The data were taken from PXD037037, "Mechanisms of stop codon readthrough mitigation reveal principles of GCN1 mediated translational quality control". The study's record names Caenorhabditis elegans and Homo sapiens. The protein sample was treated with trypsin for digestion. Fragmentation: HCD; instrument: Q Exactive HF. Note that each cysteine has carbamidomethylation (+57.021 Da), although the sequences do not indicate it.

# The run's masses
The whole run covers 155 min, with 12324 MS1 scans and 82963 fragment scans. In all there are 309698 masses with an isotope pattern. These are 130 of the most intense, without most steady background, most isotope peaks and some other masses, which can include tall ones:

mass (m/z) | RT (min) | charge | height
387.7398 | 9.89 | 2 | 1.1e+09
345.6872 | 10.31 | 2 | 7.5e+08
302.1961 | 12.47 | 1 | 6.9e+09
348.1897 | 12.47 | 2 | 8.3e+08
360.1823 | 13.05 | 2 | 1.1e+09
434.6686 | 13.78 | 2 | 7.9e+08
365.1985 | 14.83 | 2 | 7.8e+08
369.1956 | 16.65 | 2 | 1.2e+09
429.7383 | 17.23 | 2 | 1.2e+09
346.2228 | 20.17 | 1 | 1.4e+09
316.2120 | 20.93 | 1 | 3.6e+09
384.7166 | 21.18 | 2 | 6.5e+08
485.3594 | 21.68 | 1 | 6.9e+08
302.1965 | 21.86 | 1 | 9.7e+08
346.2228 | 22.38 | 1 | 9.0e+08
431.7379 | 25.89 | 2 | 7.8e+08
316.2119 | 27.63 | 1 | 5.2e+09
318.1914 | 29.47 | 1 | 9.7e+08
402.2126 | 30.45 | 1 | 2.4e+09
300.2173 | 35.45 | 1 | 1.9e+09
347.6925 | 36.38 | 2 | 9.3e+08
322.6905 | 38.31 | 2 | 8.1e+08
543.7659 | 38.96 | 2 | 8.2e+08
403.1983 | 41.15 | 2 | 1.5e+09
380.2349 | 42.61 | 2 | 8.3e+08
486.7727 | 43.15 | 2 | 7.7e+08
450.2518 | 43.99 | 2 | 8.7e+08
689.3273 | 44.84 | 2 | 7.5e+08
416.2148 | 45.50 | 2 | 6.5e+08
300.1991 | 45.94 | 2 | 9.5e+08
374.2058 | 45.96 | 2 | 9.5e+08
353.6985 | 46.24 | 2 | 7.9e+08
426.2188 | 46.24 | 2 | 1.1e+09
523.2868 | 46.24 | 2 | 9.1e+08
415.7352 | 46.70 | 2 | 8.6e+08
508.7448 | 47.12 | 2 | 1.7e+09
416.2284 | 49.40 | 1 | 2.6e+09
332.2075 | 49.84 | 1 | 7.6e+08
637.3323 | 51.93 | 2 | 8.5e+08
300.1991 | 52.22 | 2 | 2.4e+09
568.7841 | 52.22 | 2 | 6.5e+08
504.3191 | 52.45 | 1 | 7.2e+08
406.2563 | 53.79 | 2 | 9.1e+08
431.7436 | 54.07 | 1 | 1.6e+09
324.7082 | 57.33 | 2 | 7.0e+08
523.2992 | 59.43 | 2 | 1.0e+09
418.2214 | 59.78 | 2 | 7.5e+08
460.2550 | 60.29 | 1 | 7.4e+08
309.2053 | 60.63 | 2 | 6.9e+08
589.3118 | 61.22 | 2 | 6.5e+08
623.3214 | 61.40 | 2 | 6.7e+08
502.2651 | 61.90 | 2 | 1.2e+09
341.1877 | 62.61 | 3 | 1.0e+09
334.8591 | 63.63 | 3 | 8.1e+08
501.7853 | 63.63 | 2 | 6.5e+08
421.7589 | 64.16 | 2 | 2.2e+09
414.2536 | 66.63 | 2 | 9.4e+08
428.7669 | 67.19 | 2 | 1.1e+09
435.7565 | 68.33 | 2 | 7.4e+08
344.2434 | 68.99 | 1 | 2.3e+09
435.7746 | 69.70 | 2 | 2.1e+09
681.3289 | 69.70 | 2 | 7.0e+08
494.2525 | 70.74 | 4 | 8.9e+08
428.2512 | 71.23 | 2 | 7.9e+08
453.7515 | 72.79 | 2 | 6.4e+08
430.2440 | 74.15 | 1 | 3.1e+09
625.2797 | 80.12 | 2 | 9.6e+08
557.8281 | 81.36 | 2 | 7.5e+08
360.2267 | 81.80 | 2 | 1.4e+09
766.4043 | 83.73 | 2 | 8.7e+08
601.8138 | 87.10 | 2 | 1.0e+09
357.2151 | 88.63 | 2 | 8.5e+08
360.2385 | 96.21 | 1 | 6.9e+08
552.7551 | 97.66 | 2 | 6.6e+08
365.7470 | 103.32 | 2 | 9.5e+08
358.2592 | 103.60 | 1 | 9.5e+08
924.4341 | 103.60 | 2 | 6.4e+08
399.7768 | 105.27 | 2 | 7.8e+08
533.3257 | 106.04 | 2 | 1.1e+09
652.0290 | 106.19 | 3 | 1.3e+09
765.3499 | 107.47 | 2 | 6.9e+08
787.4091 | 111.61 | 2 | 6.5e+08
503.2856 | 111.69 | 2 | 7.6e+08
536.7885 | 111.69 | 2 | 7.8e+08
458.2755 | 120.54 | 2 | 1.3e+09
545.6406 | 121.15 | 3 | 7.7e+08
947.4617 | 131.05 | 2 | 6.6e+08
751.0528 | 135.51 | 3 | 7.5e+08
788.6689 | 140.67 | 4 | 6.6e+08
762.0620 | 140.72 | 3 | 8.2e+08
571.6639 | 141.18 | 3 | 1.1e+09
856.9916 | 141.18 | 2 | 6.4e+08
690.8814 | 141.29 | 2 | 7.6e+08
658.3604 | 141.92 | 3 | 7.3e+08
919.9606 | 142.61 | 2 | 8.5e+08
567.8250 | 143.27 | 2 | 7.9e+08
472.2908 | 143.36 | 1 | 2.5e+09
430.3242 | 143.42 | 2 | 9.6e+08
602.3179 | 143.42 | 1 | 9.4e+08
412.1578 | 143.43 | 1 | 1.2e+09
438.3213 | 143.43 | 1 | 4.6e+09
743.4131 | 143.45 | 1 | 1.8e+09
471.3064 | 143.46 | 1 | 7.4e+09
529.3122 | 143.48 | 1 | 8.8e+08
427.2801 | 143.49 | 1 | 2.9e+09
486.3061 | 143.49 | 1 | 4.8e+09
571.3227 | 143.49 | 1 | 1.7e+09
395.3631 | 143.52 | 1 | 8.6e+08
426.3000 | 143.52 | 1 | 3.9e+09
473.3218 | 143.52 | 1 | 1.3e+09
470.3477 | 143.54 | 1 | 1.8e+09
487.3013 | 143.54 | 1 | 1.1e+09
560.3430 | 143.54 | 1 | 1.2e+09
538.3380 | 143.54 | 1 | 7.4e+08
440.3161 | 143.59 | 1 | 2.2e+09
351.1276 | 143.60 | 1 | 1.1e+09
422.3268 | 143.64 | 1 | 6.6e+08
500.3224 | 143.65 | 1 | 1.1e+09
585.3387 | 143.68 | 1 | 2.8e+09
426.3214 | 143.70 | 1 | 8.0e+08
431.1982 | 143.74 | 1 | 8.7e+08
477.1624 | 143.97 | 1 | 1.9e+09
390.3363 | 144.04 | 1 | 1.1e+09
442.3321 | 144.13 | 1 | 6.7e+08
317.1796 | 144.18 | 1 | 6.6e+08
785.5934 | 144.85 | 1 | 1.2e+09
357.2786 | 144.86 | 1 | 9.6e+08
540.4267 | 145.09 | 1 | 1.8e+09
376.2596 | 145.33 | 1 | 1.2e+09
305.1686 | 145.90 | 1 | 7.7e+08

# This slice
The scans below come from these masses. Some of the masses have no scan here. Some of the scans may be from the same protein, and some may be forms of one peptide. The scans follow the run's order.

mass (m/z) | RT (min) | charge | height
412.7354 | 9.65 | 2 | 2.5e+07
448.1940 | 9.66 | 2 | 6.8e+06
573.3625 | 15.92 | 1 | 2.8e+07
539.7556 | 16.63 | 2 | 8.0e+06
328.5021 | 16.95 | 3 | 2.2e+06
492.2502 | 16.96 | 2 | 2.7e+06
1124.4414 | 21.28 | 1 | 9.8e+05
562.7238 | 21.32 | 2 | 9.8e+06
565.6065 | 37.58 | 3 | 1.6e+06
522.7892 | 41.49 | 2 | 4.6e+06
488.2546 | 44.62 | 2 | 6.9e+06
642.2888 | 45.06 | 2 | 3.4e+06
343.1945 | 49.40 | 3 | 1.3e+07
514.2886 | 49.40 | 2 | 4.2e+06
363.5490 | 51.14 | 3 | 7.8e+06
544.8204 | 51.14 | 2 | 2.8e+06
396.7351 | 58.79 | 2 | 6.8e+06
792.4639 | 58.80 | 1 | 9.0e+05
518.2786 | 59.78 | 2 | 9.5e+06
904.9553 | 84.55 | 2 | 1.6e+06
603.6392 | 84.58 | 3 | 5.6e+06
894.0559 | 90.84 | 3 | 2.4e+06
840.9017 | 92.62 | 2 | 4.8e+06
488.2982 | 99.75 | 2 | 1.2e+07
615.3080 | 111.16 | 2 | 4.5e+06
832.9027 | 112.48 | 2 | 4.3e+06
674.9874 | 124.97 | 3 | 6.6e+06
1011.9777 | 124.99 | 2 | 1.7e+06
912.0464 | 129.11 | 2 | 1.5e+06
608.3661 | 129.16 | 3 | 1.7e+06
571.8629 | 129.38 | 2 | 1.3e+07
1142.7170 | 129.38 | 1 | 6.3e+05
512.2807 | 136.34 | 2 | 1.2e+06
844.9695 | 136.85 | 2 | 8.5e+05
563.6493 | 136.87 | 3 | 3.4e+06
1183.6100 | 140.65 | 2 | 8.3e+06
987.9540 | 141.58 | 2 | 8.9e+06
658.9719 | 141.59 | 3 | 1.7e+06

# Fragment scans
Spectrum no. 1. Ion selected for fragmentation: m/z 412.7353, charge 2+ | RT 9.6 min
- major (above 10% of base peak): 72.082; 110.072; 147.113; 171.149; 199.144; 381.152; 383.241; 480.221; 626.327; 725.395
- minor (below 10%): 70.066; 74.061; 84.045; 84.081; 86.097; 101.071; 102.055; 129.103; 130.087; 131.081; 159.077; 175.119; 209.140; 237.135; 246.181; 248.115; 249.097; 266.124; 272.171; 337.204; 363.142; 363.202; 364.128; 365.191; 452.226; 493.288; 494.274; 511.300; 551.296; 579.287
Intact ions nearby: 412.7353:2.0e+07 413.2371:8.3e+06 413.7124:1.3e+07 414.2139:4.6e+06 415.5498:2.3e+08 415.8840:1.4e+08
Likeliest peptide: VVDQHVK (very strong, 99%)
Ions assigned:
147.113 y1
246.181 y2
383.241 y3
511.300 y4
626.327 y5
725.395 y6
363.202 y6^2+
199.144 b2
579.287 b5
129.103 y1-H2O
130.087 y1-NH3
493.288 y4-H2O
494.274 y4-NH3
171.149 a2
551.296 a5
209.140 internal HV-CO
237.135 internal HV
266.124 internal QH
365.191 internal QHV
381.152 internal DQH
480.221 internal VDQH
72.082 Imm-V
84.045 Imm-Q-NH3
84.081 Imm-K-NH3
101.071 Imm-Q
110.072 Imm-H

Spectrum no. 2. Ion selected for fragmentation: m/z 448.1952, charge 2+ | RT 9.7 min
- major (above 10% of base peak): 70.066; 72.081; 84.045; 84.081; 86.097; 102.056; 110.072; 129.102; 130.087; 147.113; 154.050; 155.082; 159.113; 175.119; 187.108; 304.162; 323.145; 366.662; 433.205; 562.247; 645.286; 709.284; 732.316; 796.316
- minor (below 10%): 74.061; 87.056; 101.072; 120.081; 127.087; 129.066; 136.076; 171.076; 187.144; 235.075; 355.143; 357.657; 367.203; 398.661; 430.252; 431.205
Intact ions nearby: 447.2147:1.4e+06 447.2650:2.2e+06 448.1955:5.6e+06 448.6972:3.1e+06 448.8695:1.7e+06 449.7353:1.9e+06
Likeliest peptide: VSM(ox)EEER (very strong, 99%)
Ions assigned:
175.119 y1
304.162 y2
433.205 y3
562.247 y4
709.284 y5
355.143 y5^2+
796.316 y6
398.661 y6^2+
187.108 b2
645.286 y5-CH4SO
323.145 y5-CH4SO^2+
732.316 y6-CH4SO
366.662 y6-CH4SO^2+
159.113 a2
235.075 internal SM(ox)
72.081 Imm-V
84.045 Imm-E-H2O
102.056 Imm-E

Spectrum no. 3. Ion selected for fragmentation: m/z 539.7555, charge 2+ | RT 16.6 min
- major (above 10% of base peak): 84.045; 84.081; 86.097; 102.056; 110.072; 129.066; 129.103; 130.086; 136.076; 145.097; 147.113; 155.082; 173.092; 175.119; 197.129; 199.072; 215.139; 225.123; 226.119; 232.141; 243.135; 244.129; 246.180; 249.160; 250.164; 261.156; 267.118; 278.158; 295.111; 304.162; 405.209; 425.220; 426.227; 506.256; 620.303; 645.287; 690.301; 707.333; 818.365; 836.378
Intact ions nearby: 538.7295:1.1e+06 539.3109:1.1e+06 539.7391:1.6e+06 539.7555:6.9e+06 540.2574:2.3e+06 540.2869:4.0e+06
Likeliest peptide: ELESNTTER (very strong, 99%)
Ions assigned:
175.119 y1
304.162 y2
405.209 y3
506.256 y4
620.303 y5
707.333 y6
836.378 y7
243.135 b2
690.301 y6-NH3
818.365 y7-H2O
225.123 b2-H2O
102.056 a1
215.139 a2
84.045 Imm-E-H2O
86.097 Imm-L/I

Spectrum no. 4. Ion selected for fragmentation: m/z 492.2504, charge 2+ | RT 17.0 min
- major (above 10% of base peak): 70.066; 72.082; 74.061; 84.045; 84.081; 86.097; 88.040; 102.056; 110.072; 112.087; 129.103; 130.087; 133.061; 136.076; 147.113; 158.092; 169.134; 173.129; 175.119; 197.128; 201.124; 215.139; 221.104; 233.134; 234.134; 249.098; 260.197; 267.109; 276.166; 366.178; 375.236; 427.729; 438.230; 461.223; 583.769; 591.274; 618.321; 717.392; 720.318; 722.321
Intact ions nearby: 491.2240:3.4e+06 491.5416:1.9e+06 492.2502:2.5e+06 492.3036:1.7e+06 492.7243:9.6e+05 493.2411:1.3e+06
Likeliest peptide: EHVNESIR (very strong, 98%)
Ions assigned:
175.119 y1
375.236 y3
618.321 y5
717.392 y6
427.729 y7^2+
267.109 b2
366.178 b3
158.092 y1-NH3
249.098 b2-H2O
102.056 a1
173.129 internal SI-CO
201.124 internal SI
72.082 Imm-V
84.045 Imm-E-H2O
86.097 Imm-L/I
110.072 Imm-H
112.087 Imm-R-NH3

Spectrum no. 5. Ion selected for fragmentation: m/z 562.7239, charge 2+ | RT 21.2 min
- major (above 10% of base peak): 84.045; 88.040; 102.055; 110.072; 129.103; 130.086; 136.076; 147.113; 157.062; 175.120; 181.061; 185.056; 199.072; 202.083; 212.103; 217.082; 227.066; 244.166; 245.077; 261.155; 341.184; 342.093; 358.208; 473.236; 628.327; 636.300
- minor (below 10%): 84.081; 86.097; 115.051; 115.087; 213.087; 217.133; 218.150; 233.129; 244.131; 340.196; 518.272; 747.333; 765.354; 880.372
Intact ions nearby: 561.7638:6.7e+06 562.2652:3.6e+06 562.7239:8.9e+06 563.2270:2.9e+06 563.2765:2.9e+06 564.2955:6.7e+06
Likeliest peptide: EDDEYDPNK (very strong, 99%)
Ions assigned:
147.113 y1
261.155 y2
358.208 y3
473.236 y4
636.300 y5
880.372 y7
245.077 b2
129.103 y1-H2O
130.086 y1-NH3
244.131 y2-NH3
340.196 y3-H2O
341.184 y3-NH3
747.333 y6-H2O
227.066 b2-H2O
342.093 b3-H2O
102.055 a1
217.082 a2
212.103 internal PN
213.087 internal DP
84.045 Imm-E-H2O
84.081 Imm-K-NH3
88.040 Imm-D
136.076 Imm-Y

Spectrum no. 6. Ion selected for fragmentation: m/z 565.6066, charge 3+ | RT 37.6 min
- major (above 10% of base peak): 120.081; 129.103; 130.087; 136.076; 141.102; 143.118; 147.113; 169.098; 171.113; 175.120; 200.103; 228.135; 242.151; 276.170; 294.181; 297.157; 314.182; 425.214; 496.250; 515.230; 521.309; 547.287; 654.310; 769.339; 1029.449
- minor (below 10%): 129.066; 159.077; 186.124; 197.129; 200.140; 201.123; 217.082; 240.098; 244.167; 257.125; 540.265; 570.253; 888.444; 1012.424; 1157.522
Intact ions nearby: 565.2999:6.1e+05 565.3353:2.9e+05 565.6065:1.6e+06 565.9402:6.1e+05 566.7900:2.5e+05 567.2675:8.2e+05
Likeliest peptide: GIAPAQQPYDNNGGHR (very strong, 99%)
Ions assigned:
175.120 y1
540.265 y5
654.310 y6
769.339 y7
1029.449 y9
515.230 y9^2+
1157.522 y10
171.113 b2
242.151 b3
1012.424 y9-NH3
570.253 y10-H2O^2+
143.118 a2
297.157 internal PAQ
425.214 internal PAQQ
136.076 Imm-Y

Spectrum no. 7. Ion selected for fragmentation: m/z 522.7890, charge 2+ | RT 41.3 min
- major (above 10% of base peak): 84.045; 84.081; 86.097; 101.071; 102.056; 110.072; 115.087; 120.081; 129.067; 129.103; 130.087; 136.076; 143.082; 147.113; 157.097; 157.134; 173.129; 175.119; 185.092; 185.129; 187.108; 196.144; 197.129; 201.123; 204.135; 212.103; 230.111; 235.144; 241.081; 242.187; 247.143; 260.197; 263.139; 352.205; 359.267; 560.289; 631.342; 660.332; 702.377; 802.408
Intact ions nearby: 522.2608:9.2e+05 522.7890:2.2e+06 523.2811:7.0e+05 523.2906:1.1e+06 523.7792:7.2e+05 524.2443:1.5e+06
Likeliest peptide: AASLAIQNEK (very strong, 99%)
Ions assigned:
147.113 y1
631.342 y5
702.377 y6
143.082 b2
230.111 b3
129.103 y1-H2O
130.087 y1-NH3
212.103 b3-H2O
115.087 a2
84.045 Imm-E-H2O
84.081 Imm-K-NH3
86.097 Imm-L/I
101.071 Imm-Q
102.056 Imm-E

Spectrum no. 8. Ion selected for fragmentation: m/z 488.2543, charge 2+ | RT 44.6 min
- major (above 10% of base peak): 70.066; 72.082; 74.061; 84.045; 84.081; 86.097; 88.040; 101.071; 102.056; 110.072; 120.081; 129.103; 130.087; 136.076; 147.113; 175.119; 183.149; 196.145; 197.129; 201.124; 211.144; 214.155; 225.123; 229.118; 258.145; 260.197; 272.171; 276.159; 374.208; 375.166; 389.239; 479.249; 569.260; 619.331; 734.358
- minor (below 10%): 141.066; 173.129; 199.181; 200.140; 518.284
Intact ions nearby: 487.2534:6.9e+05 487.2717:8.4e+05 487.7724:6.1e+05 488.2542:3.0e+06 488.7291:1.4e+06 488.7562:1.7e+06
Likeliest peptide: QLDTELEK (very strong, 99%)
Ions assigned:
147.113 y1
276.159 y2
389.239 y3
518.284 y4
619.331 y5
734.358 y6
129.103 y1-H2O
130.087 y1-NH3
258.145 y2-H2O
225.123 b2-NH3
569.260 b5-H2O
101.071 a1
214.155 a2
479.249 prec-H2O^2+
74.061 Imm-T
84.045 Imm-E-H2O
84.081 Imm-K-NH3
86.097 Imm-L/I
88.040 Imm-D
102.056 Imm-E

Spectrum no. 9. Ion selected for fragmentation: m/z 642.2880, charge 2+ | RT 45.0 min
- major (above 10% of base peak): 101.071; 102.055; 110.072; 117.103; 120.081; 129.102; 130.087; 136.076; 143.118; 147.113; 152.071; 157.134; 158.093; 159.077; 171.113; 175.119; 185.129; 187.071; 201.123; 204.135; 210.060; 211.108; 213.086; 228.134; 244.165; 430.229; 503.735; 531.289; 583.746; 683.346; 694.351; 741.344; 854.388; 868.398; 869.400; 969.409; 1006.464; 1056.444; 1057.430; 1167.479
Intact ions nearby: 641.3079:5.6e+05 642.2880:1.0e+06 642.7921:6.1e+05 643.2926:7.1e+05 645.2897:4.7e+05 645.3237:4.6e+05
Likeliest peptide: VQSDCYNLER (very strong, 99%)
Ions assigned:
175.119 y1
531.289 y4
694.351 y5
854.388 y6
969.409 y7
1056.444 y8
228.134 b2
158.093 y1-NH3
1167.479 y9-NH3
583.746 y9-H2O^2+
211.108 b2-NH3
101.071 Imm-Q
102.055 Imm-E
136.076 Imm-Y

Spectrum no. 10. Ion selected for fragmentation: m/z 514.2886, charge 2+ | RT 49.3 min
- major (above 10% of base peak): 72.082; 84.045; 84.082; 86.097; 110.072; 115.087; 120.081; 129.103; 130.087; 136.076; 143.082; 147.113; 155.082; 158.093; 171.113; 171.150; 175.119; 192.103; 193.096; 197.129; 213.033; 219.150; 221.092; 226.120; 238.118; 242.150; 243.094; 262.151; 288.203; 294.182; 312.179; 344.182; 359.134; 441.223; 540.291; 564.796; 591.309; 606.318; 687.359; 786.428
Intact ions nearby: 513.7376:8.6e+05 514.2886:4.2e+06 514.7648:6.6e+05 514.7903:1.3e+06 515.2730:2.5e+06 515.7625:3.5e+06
Likeliest peptide: AAVVFVEHR (very strong, 99%)
Ions assigned:
175.119 y1
312.179 y2
441.223 y3
540.291 y4
687.359 y5
344.182 y5^2+
786.428 y6
143.082 b2
242.150 b3
158.093 y1-NH3
115.087 a2
171.113 internal AV
72.082 Imm-V
84.045 Imm-E-H2O
110.072 Imm-H
120.081 Imm-F

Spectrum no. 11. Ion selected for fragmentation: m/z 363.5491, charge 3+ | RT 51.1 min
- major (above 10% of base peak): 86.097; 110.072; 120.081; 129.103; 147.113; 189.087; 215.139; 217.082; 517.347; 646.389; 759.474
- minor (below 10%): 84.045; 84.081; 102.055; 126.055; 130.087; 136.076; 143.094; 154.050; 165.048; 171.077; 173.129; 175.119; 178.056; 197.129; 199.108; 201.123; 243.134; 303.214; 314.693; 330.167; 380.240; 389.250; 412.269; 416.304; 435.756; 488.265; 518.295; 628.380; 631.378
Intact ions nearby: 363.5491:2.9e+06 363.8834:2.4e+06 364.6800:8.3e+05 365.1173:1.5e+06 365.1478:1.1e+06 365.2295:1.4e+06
Likeliest peptide: LSELETLRK (very strong, 99%)
Ions assigned:
147.113 y1
303.214 y2
517.347 y4
646.389 y5
759.474 y6
380.240 y6^2+
201.123 b2
330.167 b3
129.103 y1-H2O
130.087 y1-NH3
628.380 y5-H2O
314.693 y5-H2O^2+
435.756 y7-H2O^2+
173.129 a2
189.087 internal SE-CO
197.129 internal TL-H2O
215.139 internal TL
217.082 internal SE
243.134 internal EL
84.045 Imm-E-H2O
84.081 Imm-K-NH3
86.097 Imm-L/I
102.055 Imm-E

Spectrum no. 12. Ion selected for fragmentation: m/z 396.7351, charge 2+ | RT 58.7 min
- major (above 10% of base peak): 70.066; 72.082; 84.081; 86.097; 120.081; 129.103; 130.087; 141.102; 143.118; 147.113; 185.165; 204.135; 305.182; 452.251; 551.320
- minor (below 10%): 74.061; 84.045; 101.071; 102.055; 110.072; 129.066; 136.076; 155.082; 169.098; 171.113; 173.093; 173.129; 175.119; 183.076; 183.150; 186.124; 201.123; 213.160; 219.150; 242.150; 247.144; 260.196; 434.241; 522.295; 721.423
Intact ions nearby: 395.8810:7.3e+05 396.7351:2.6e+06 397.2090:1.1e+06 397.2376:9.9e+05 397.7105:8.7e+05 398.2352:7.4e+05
Likeliest peptide: AGIVFTGK (very strong, 99%)
Ions assigned:
147.113 y1
204.135 y2
305.182 y3
452.251 y4
551.320 y5
721.423 y7
129.066 b2
242.150 b3
129.103 y1-H2O
130.087 y1-NH3
186.124 y2-H2O
434.241 y4-H2O
101.071 a2
143.118 internal GI-CO
171.113 internal GI
185.165 internal IV-CO
213.160 internal IV
219.150 internal VF-CO
247.144 internal VF
72.082 Imm-V
74.061 Imm-T
84.081 Imm-K-NH3
86.097 Imm-L/I
120.081 Imm-F

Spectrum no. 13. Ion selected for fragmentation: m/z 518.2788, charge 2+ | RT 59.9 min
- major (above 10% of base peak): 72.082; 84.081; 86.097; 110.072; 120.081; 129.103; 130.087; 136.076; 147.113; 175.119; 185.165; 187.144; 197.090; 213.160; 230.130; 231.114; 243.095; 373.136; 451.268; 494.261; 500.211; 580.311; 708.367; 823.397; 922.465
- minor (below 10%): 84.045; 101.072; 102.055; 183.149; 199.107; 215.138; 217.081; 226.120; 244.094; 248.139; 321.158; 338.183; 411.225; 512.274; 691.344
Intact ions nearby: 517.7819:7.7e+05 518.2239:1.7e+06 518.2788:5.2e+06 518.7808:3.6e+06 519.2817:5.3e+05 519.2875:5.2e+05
Likeliest peptide: LVDQEIYR (very strong, 99%)
Ions assigned:
175.119 y1
338.183 y2
451.268 y3
580.311 y4
708.367 y5
823.397 y6
922.465 y7
213.160 b2
321.158 y2-NH3
691.344 y5-NH3
185.165 a2
244.094 internal DQ
373.136 internal DQE
72.082 Imm-V
84.045 Imm-E-H2O
86.097 Imm-L/I
101.072 Imm-Q
102.055 Imm-E
136.076 Imm-Y

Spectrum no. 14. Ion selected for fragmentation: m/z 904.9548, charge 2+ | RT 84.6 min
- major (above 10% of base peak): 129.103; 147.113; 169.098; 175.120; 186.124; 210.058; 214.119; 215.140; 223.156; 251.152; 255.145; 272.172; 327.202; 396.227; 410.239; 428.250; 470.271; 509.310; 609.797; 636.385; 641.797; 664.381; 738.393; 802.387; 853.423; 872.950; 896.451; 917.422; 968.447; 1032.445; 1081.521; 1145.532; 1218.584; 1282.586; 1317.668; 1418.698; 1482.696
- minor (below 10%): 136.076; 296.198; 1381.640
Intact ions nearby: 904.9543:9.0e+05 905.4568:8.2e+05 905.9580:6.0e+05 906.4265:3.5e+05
Likeliest peptide: NVLTVHIDDGM(ox)QPTPR (very strong, 99%)
Ions assigned:
175.120 y1
272.172 y2
470.271 y4
802.387 y7
917.422 y8
1032.445 y9
1145.532 y10
1282.586 y11
641.797 y11^2+
1381.640 y12
1482.696 y13
214.119 b2
327.202 b3
428.250 b4
664.381 b6
255.145 y2-NH3
738.393 y7-CH4SO
853.423 y8-CH4SO
968.447 y9-CH4SO
1218.584 y11-CH4SO
609.797 y11-CH4SO^2+
410.239 b4-H2O
509.310 b5-H2O
1418.698 b13-H2O
186.124 a2
636.385 a6
872.950 prec-CH4SO^2+
896.451 prec-NH3^2+
215.140 internal LT
223.156 internal HI-CO
251.152 internal HI

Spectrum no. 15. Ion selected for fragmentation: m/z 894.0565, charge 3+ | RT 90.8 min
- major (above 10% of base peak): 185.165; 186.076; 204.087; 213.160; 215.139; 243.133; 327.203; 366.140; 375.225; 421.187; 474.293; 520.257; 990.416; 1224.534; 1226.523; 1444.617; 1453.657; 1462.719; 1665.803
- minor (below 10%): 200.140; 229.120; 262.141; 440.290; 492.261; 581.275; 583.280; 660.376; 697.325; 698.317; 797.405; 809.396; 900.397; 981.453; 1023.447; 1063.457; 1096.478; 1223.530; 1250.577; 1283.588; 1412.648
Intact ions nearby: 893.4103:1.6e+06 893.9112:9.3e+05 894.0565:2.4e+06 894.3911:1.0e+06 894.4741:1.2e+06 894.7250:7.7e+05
Likeliest peptide: IVNLYYN(HexNAc2Hex5)YTGDK at M+1 (strong, 90%)
Ions assigned:
262.141 y2
583.280 y5
697.325 y6
1023.447 y8
1250.577 y10
213.160 b2
327.203 b3
440.290 b4
185.165 a2
186.076 ox HexNAc-H2O
204.087 ox HexNAc
366.140 ox HexHexNAc
1462.719 Y0
1665.803 Y1

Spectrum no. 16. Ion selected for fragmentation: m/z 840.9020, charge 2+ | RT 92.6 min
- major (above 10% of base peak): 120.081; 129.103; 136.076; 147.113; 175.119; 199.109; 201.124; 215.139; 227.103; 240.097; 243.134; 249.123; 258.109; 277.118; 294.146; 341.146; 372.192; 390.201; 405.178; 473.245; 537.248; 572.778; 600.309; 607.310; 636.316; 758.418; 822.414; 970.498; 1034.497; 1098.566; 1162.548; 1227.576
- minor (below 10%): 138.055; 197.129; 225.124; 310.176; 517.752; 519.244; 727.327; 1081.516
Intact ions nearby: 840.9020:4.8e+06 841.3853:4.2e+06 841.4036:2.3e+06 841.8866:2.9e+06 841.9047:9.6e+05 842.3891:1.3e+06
Likeliest peptide: EIFEQPDSVVNTM(ox)R (very strong, 99%)
Ions assigned:
175.119 y1
537.248 y4
636.316 y5
822.414 y7
1034.497 y9
517.752 y9^2+
1162.548 y10
243.134 b2
390.201 b3
519.244 b4
473.245 y4-CH4SO
758.418 y7-CH4SO
970.498 y9-CH4SO
572.778 y10-H2O^2+
225.124 b2-H2O
372.192 b3-H2O
727.327 b6-NH3
215.139 a2
240.097 internal EQ-H2O
249.123 internal FE-CO
258.109 internal EQ
277.118 internal FE
341.146 internal QPD
405.178 internal FEQ
120.081 Imm-F

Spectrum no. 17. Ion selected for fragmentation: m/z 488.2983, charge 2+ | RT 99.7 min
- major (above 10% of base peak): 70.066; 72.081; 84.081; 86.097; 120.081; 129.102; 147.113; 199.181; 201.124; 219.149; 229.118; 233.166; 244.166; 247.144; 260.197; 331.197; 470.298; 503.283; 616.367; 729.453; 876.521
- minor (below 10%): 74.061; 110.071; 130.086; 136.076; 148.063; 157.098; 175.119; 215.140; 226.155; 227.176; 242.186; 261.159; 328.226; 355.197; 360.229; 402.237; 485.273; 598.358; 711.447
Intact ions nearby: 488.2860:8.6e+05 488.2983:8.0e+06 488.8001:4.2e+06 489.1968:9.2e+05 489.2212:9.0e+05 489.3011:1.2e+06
Likeliest peptide: VFLLTASPK (very strong, 99%)
Ions assigned:
147.113 y1
244.166 y2
331.197 y3
402.237 y4
503.283 y5
616.367 y6
729.453 y7
876.521 y8
247.144 b2
360.229 b3
129.102 y1-H2O
130.086 y1-NH3
226.155 y2-H2O
485.273 y5-H2O
598.358 y6-H2O
711.447 y7-H2O
219.149 a2
199.181 internal LL-CO
215.140 internal LT
227.176 internal LL
233.166 internal FL-CO
261.159 internal FL
328.226 internal LLT
70.066 Imm-P
72.081 Imm-V
74.061 Imm-T
84.081 Imm-K-NH3
86.097 Imm-L/I
120.081 Imm-F

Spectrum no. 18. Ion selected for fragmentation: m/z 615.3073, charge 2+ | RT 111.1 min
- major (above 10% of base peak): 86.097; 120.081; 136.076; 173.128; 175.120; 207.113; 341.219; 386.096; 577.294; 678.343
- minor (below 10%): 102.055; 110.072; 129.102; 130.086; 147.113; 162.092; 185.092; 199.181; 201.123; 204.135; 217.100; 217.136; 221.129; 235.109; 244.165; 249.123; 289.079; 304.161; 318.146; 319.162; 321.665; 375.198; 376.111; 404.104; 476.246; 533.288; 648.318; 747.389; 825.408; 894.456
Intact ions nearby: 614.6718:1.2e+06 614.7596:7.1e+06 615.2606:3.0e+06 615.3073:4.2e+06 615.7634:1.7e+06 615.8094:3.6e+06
Likeliest peptide: FSTFVDTLN(deam)GK (very strong, 99%)
Ions assigned:
147.113 y1
204.135 y2
319.162 y3
533.288 y5
648.318 y6
747.389 y7
894.456 y8
235.109 b2
129.102 y1-H2O
130.086 y1-NH3
217.100 b2-H2O
318.146 b3-H2O
207.113 a2
221.129 internal TF-CO
249.123 internal TF
86.097 Imm-L/I
120.081 Imm-F

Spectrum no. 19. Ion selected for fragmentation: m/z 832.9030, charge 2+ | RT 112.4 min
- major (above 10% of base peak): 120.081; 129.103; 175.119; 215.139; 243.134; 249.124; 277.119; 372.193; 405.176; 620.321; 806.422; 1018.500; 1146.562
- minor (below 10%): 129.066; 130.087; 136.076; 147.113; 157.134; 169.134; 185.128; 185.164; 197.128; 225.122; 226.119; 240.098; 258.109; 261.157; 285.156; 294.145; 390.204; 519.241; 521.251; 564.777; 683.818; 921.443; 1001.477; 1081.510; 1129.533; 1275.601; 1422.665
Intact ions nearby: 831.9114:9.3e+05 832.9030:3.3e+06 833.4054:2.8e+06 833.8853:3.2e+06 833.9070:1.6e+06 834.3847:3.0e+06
Against scan 16, this peptide measures about 16.00 Da lighter. Shared peaks include that scan's b2, b3, b4 and y1. Shifted by that mass: scan 16's y4 to 521.251, y5 to 620.321, y7 to 806.422, y9 to 1018.500, y10 to 1146.562.
Likeliest peptide: EIFEQPDSVVNTMR (very strong, 99%)
Ions assigned:
175.119 y1
521.251 y4
620.321 y5
806.422 y7
921.443 y8
1018.500 y9
1146.562 y10
1275.601 y11
1422.665 y12
243.134 b2
390.204 b3
519.241 b4
1001.477 y9-NH3
1129.533 y10-NH3
564.777 y10-H2O^2+
225.122 b2-H2O
372.193 b3-H2O
215.139 a2
226.119 internal QP
240.098 internal EQ-H2O
249.124 internal FE-CO
258.109 internal EQ
277.119 internal FE
405.176 internal FEQ
120.081 Imm-F

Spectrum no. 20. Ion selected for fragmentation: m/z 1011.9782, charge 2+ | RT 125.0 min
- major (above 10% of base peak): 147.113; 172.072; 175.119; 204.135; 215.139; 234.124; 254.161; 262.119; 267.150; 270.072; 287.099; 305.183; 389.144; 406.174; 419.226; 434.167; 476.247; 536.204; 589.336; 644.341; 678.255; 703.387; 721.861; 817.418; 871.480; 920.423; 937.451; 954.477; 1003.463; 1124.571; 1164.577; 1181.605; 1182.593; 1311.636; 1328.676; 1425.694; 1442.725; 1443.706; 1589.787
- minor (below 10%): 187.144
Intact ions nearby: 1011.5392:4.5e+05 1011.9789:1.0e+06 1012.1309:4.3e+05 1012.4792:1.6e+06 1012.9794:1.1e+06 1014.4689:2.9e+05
Likeliest peptide: GNDFFNFGGLHNNLGNTGK (very strong, 99%)
Ions assigned:
147.113 y1
204.135 y2
305.183 y3
419.226 y4
476.247 y5
589.336 y6
817.418 y8
954.477 y9
1181.605 y12
1328.676 y13
1442.725 y14
721.861 y14^2+
1589.787 y15
172.072 b2
287.099 b3
434.167 b4
937.451 y9-NH3
1164.577 y12-NH3
1311.636 y13-NH3
1425.694 y14-NH3
270.072 b3-NH3
678.255 b6-NH3
406.174 a4
1003.463 prec-NH3^2+
234.124 internal FN-CO
262.119 internal FN

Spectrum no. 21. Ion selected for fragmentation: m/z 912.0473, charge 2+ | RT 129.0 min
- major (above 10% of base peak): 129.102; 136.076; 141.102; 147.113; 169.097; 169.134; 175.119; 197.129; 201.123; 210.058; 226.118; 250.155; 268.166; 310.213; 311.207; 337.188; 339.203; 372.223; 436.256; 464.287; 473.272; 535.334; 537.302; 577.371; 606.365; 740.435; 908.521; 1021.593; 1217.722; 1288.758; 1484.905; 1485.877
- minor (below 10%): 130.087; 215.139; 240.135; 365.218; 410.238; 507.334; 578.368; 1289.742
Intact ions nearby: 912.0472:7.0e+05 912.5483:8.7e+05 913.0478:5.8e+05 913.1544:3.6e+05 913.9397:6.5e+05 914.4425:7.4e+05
Likeliest peptide: APVAPVAPVIPAPAVTPQK (very strong, 99%)
Ions assigned:
147.113 y1
372.223 y3
473.272 y4
740.435 y7
908.521 y9
1021.593 y10
1217.722 y12
1288.758 y13
1484.905 y15
169.097 b2
268.166 b3
339.203 b4
436.256 b5
535.334 b6
606.365 b7
129.102 y1-H2O
130.087 y1-NH3
250.155 b3-H2O
141.102 a2
311.207 a4
578.368 a7
169.134 internal PV-CO
197.129 internal PV
201.123 internal VT
226.118 internal PQ
240.135 internal APA
310.213 internal PVI
337.188 internal PAPA
365.218 internal PVAP
464.287 internal PVAPV
537.302 internal PAPAVT
577.371 internal PVAPVI

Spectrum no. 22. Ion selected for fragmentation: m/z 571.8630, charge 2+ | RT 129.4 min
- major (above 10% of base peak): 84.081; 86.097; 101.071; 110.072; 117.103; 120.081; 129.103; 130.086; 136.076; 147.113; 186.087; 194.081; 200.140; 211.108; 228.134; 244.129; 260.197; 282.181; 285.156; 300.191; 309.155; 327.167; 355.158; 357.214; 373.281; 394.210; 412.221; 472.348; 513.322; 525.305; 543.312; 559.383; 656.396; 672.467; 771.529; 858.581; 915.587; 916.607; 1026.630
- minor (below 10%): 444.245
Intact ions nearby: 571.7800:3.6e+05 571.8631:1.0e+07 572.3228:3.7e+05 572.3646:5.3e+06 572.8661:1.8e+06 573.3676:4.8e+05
Likeliest peptide: VQGSVISVILK (very strong, 99%)
Ions assigned:
147.113 y1
260.197 y2
373.281 y3
472.348 y4
559.383 y5
672.467 y6
771.529 y7
915.587 y9
228.134 b2
285.156 b3
129.103 y1-H2O
130.086 y1-NH3
1026.630 y10-NH3
513.322 y10-H2O^2+
211.108 b2-NH3
355.158 b4-NH3
200.140 a2
186.087 internal QG
244.129 internal GSV
282.181 internal SVI-H2O
300.191 internal SVI
357.214 internal GSVI
84.081 Imm-K-NH3
86.097 Imm-L/I
101.071 Imm-Q

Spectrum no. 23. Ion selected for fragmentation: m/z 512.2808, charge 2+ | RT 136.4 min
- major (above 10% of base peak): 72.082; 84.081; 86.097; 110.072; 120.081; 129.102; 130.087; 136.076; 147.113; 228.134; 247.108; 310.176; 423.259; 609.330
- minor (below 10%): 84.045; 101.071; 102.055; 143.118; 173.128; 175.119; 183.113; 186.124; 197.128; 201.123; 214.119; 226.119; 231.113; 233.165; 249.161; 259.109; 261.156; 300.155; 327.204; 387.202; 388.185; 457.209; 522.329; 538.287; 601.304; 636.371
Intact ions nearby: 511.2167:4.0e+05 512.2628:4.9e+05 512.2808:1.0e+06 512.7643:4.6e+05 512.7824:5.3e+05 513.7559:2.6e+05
Likeliest peptide: (pyro)-QYLNVLYK (very strong, 98%)
Ions assigned:
147.113 y1
310.176 y2
423.259 y3
522.329 y4
636.371 y5
388.185 b3
601.304 b5
129.102 y1-H2O
130.087 y1-NH3
84.045 a1
247.108 a2
186.124 internal NV-CO
214.119 internal NV
228.134 internal LN
327.204 internal LNV
72.082 Imm-V
84.081 Imm-K-NH3
86.097 Imm-L/I
101.071 Imm-Q
136.076 Imm-Y

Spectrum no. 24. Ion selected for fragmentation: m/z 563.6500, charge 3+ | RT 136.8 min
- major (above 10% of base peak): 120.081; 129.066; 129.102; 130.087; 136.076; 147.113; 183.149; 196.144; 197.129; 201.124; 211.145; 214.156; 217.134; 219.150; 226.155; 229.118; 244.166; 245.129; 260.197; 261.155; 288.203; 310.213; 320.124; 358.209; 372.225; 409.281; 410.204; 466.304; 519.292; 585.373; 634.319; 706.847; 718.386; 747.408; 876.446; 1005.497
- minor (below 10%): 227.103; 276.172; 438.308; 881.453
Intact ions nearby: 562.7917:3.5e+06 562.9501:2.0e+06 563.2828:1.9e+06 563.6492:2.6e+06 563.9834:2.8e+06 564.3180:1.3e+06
Likeliest peptide: FKPIVVEELDFGAPK (very strong, 99%)
Ions assigned:
147.113 y1
244.166 y2
372.225 y4
519.292 y5
634.319 y6
747.408 y7
876.446 y8
1005.497 y9
276.172 b2
585.373 b5
129.102 y1-H2O
130.087 y1-NH3
226.155 y2-H2O
129.066 internal GA
183.149 internal PI-CO
201.124 internal VE-CO
211.145 internal PI
229.118 internal VE
310.213 internal PIV
320.124 internal DFG
409.281 internal PIVV
438.308 internal KPIV
120.081 Imm-F

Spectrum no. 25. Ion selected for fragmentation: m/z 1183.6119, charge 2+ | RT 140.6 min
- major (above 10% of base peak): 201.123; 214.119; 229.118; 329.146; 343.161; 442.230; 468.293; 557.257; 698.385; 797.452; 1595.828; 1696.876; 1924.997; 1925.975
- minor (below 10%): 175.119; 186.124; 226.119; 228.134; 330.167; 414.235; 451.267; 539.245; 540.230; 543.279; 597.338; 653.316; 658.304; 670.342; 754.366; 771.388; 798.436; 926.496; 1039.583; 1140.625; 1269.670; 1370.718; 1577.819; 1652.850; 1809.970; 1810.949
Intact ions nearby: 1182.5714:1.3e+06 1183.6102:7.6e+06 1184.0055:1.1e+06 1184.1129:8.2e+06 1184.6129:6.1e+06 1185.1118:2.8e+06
Likeliest peptide: DLNVDITPQTETLEVTEPPVR (very strong, 99%)
Ions assigned:
175.119 y1
468.293 y4
597.338 y5
698.385 y6
797.452 y7
926.496 y8
1039.583 y9
1140.625 y10
1269.670 y11
1370.718 y12
1595.828 y14
1696.876 y15
1809.970 y16
1924.997 y17
229.118 b2
343.161 b3
442.230 b4
557.257 b5
670.342 b6
771.388 b7
451.267 y4-NH3
1577.819 y14-H2O
539.245 b5-H2O
540.230 b5-NH3
653.316 b6-NH3
754.366 b7-NH3
201.123 a2
414.235 a4
186.124 internal NV-CO
214.119 internal NV
226.119 internal PQ
228.134 internal LN
329.146 internal NVD
330.167 internal DIT

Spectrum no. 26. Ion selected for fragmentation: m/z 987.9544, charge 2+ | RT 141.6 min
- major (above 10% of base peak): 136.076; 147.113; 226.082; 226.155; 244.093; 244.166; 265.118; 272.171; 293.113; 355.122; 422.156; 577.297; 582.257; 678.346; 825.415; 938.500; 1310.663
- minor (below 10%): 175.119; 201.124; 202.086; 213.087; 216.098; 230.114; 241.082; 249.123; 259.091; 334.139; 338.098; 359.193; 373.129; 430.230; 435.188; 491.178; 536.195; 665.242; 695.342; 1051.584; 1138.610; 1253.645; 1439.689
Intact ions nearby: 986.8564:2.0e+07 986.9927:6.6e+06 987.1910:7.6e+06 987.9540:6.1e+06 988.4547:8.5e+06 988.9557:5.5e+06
Likeliest peptide: YEENEGDSIIFTFADPK (very strong, 99%)
Ions assigned:
147.113 y1
244.166 y2
359.193 y3
430.230 y4
577.297 y5
678.346 y6
825.415 y7
938.500 y8
1051.584 y9
1138.610 y10
1253.645 y11
1310.663 y12
293.113 b2
422.156 b3
536.195 b4
665.242 b5
226.155 y2-H2O
265.118 a2
201.124 internal SI
213.087 internal DP
216.098 internal EN-CO
226.082 internal EN-H2O
241.082 internal EE-H2O
244.093 internal EN
249.123 internal FT
259.091 internal EE
334.139 internal FAD
435.188 internal TFAD
136.076 Imm-Y

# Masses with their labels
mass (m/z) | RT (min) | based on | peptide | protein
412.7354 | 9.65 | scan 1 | VVDQHVK | clp-4
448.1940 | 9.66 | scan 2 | VSM(ox)EEER | rpn-10
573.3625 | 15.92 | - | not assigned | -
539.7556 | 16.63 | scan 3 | ELESNTTER | vti-1
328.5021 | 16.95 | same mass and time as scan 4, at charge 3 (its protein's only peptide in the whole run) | EHVNESIR | nprt-1 (rests on one peptide)
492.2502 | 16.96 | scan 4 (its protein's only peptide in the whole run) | EHVNESIR | nprt-1 (rests on one peptide)
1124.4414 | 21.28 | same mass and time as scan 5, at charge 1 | EDDEYDPNK | ile-1
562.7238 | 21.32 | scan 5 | EDDEYDPNK | ile-1
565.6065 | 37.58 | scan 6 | GIAPAQQPYDNNGGHR | nono-1
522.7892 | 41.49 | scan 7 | AASLAIQNEK | rfp-1
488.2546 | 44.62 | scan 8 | QLDTELEK | vti-1
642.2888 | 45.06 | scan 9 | VQSDCYNLER | rfp-1
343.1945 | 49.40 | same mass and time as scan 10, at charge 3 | AAVVFVEHR | pcp-5
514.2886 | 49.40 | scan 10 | AAVVFVEHR | pcp-5
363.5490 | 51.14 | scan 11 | LSELETLRK | rfp-1
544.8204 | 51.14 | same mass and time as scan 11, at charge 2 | LSELETLRK | rfp-1
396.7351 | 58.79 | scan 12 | AGIVFTGK | pcn-1
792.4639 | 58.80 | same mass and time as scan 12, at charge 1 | AGIVFTGK | pcn-1
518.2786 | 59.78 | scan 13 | LVDQEIYR | clp-4
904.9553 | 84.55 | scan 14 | NVLTVHIDDGM(ox)QPTPR | ile-1
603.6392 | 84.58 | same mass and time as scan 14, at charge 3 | NVLTVHIDDGM(ox)QPTPR | ile-1
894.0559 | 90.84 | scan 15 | IVNLYYN(HexNAc2Hex5)YTGDK at M+1 | pcp-5
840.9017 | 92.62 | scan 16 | EIFEQPDSVVNTM(ox)R | gfat-1
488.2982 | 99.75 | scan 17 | VFLLTASPK | nono-1
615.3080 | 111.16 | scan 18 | FSTFVDTLN(deam)GK | rpn-10
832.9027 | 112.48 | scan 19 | EIFEQPDSVVNTMR | gfat-1
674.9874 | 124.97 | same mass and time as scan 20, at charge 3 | GNDFFNFGGLHNNLGNTGK | clp-4
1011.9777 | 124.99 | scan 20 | GNDFFNFGGLHNNLGNTGK | clp-4
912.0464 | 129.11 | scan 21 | APVAPVAPVIPAPAVTPQK | clp-4
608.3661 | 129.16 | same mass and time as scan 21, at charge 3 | APVAPVAPVIPAPAVTPQK | clp-4
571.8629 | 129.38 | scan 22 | VQGSVISVILK | pcp-5
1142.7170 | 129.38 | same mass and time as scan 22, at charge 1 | VQGSVISVILK | pcp-5
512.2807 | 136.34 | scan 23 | (pyro)-QYLNVLYK | pcp-5
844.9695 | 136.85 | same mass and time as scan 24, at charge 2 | FKPIVVEELDFGAPK | clp-4
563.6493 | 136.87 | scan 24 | FKPIVVEELDFGAPK | clp-4
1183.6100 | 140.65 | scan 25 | DLNVDITPQTETLEVTEPPVR | etfb-1
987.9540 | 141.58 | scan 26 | YEENEGDSIIFTFADPK | pcn-1
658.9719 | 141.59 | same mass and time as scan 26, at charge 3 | YEENEGDSIIFTFADPK | pcn-1

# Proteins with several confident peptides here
- Scans 1, 13, 20, 21 and 24: 5 peptides of Calpain clp-4 (clp-4, Q8IAA9). These scans cover residues 7-14, 101-107, 129-147, 167-181 and 190-208 of its 716 residues.
- Scans 2 and 18: 2 peptides of 26S proteasome non-ATPase regulatory subunit 4 (rpn-10, O61742). These scans cover residues 155-165 and 227-233 of its 346 residues.
- Scans 3 and 8: 2 peptides of t-SNARE coiled-coil homology domain-containing protein (vti-1, O18230). These scans cover residues 67-75 and 91-98 of its 224 residues.
- Scans 5 and 14: 2 peptides of ERGIC-53-like protein (ile-1, G5EDE8). These scans cover residues 193-208 and 299-307 of its 492 residues.
- Scans 6 and 17: 2 peptides of RRM domain-containing protein (nono-1, B3GWA1). These scans cover residues 63-78 and 253-261 of its 562 residues.
- Scans 7, 9 and 11: 3 peptides of E3 ubiquitin-protein ligase bre-1 (rfp-1, P34537). These scans cover residues 192-201, 209-218 and 569-577 of its 837 residues.
- Scans 10, 15, 22 and 23: 4 peptides of Prolyl carboxy peptidase like protein 5 (pcp-5, P34676). These scans cover residues 107-115, 248-255, 326-337 and 452-462 of its 507 residues.
- Scans 12 and 26: 2 peptides of Proliferating cell nuclear antigen (pcn-1, O02115). These scans cover residues 92-108 and 166-173 of its 263 residues.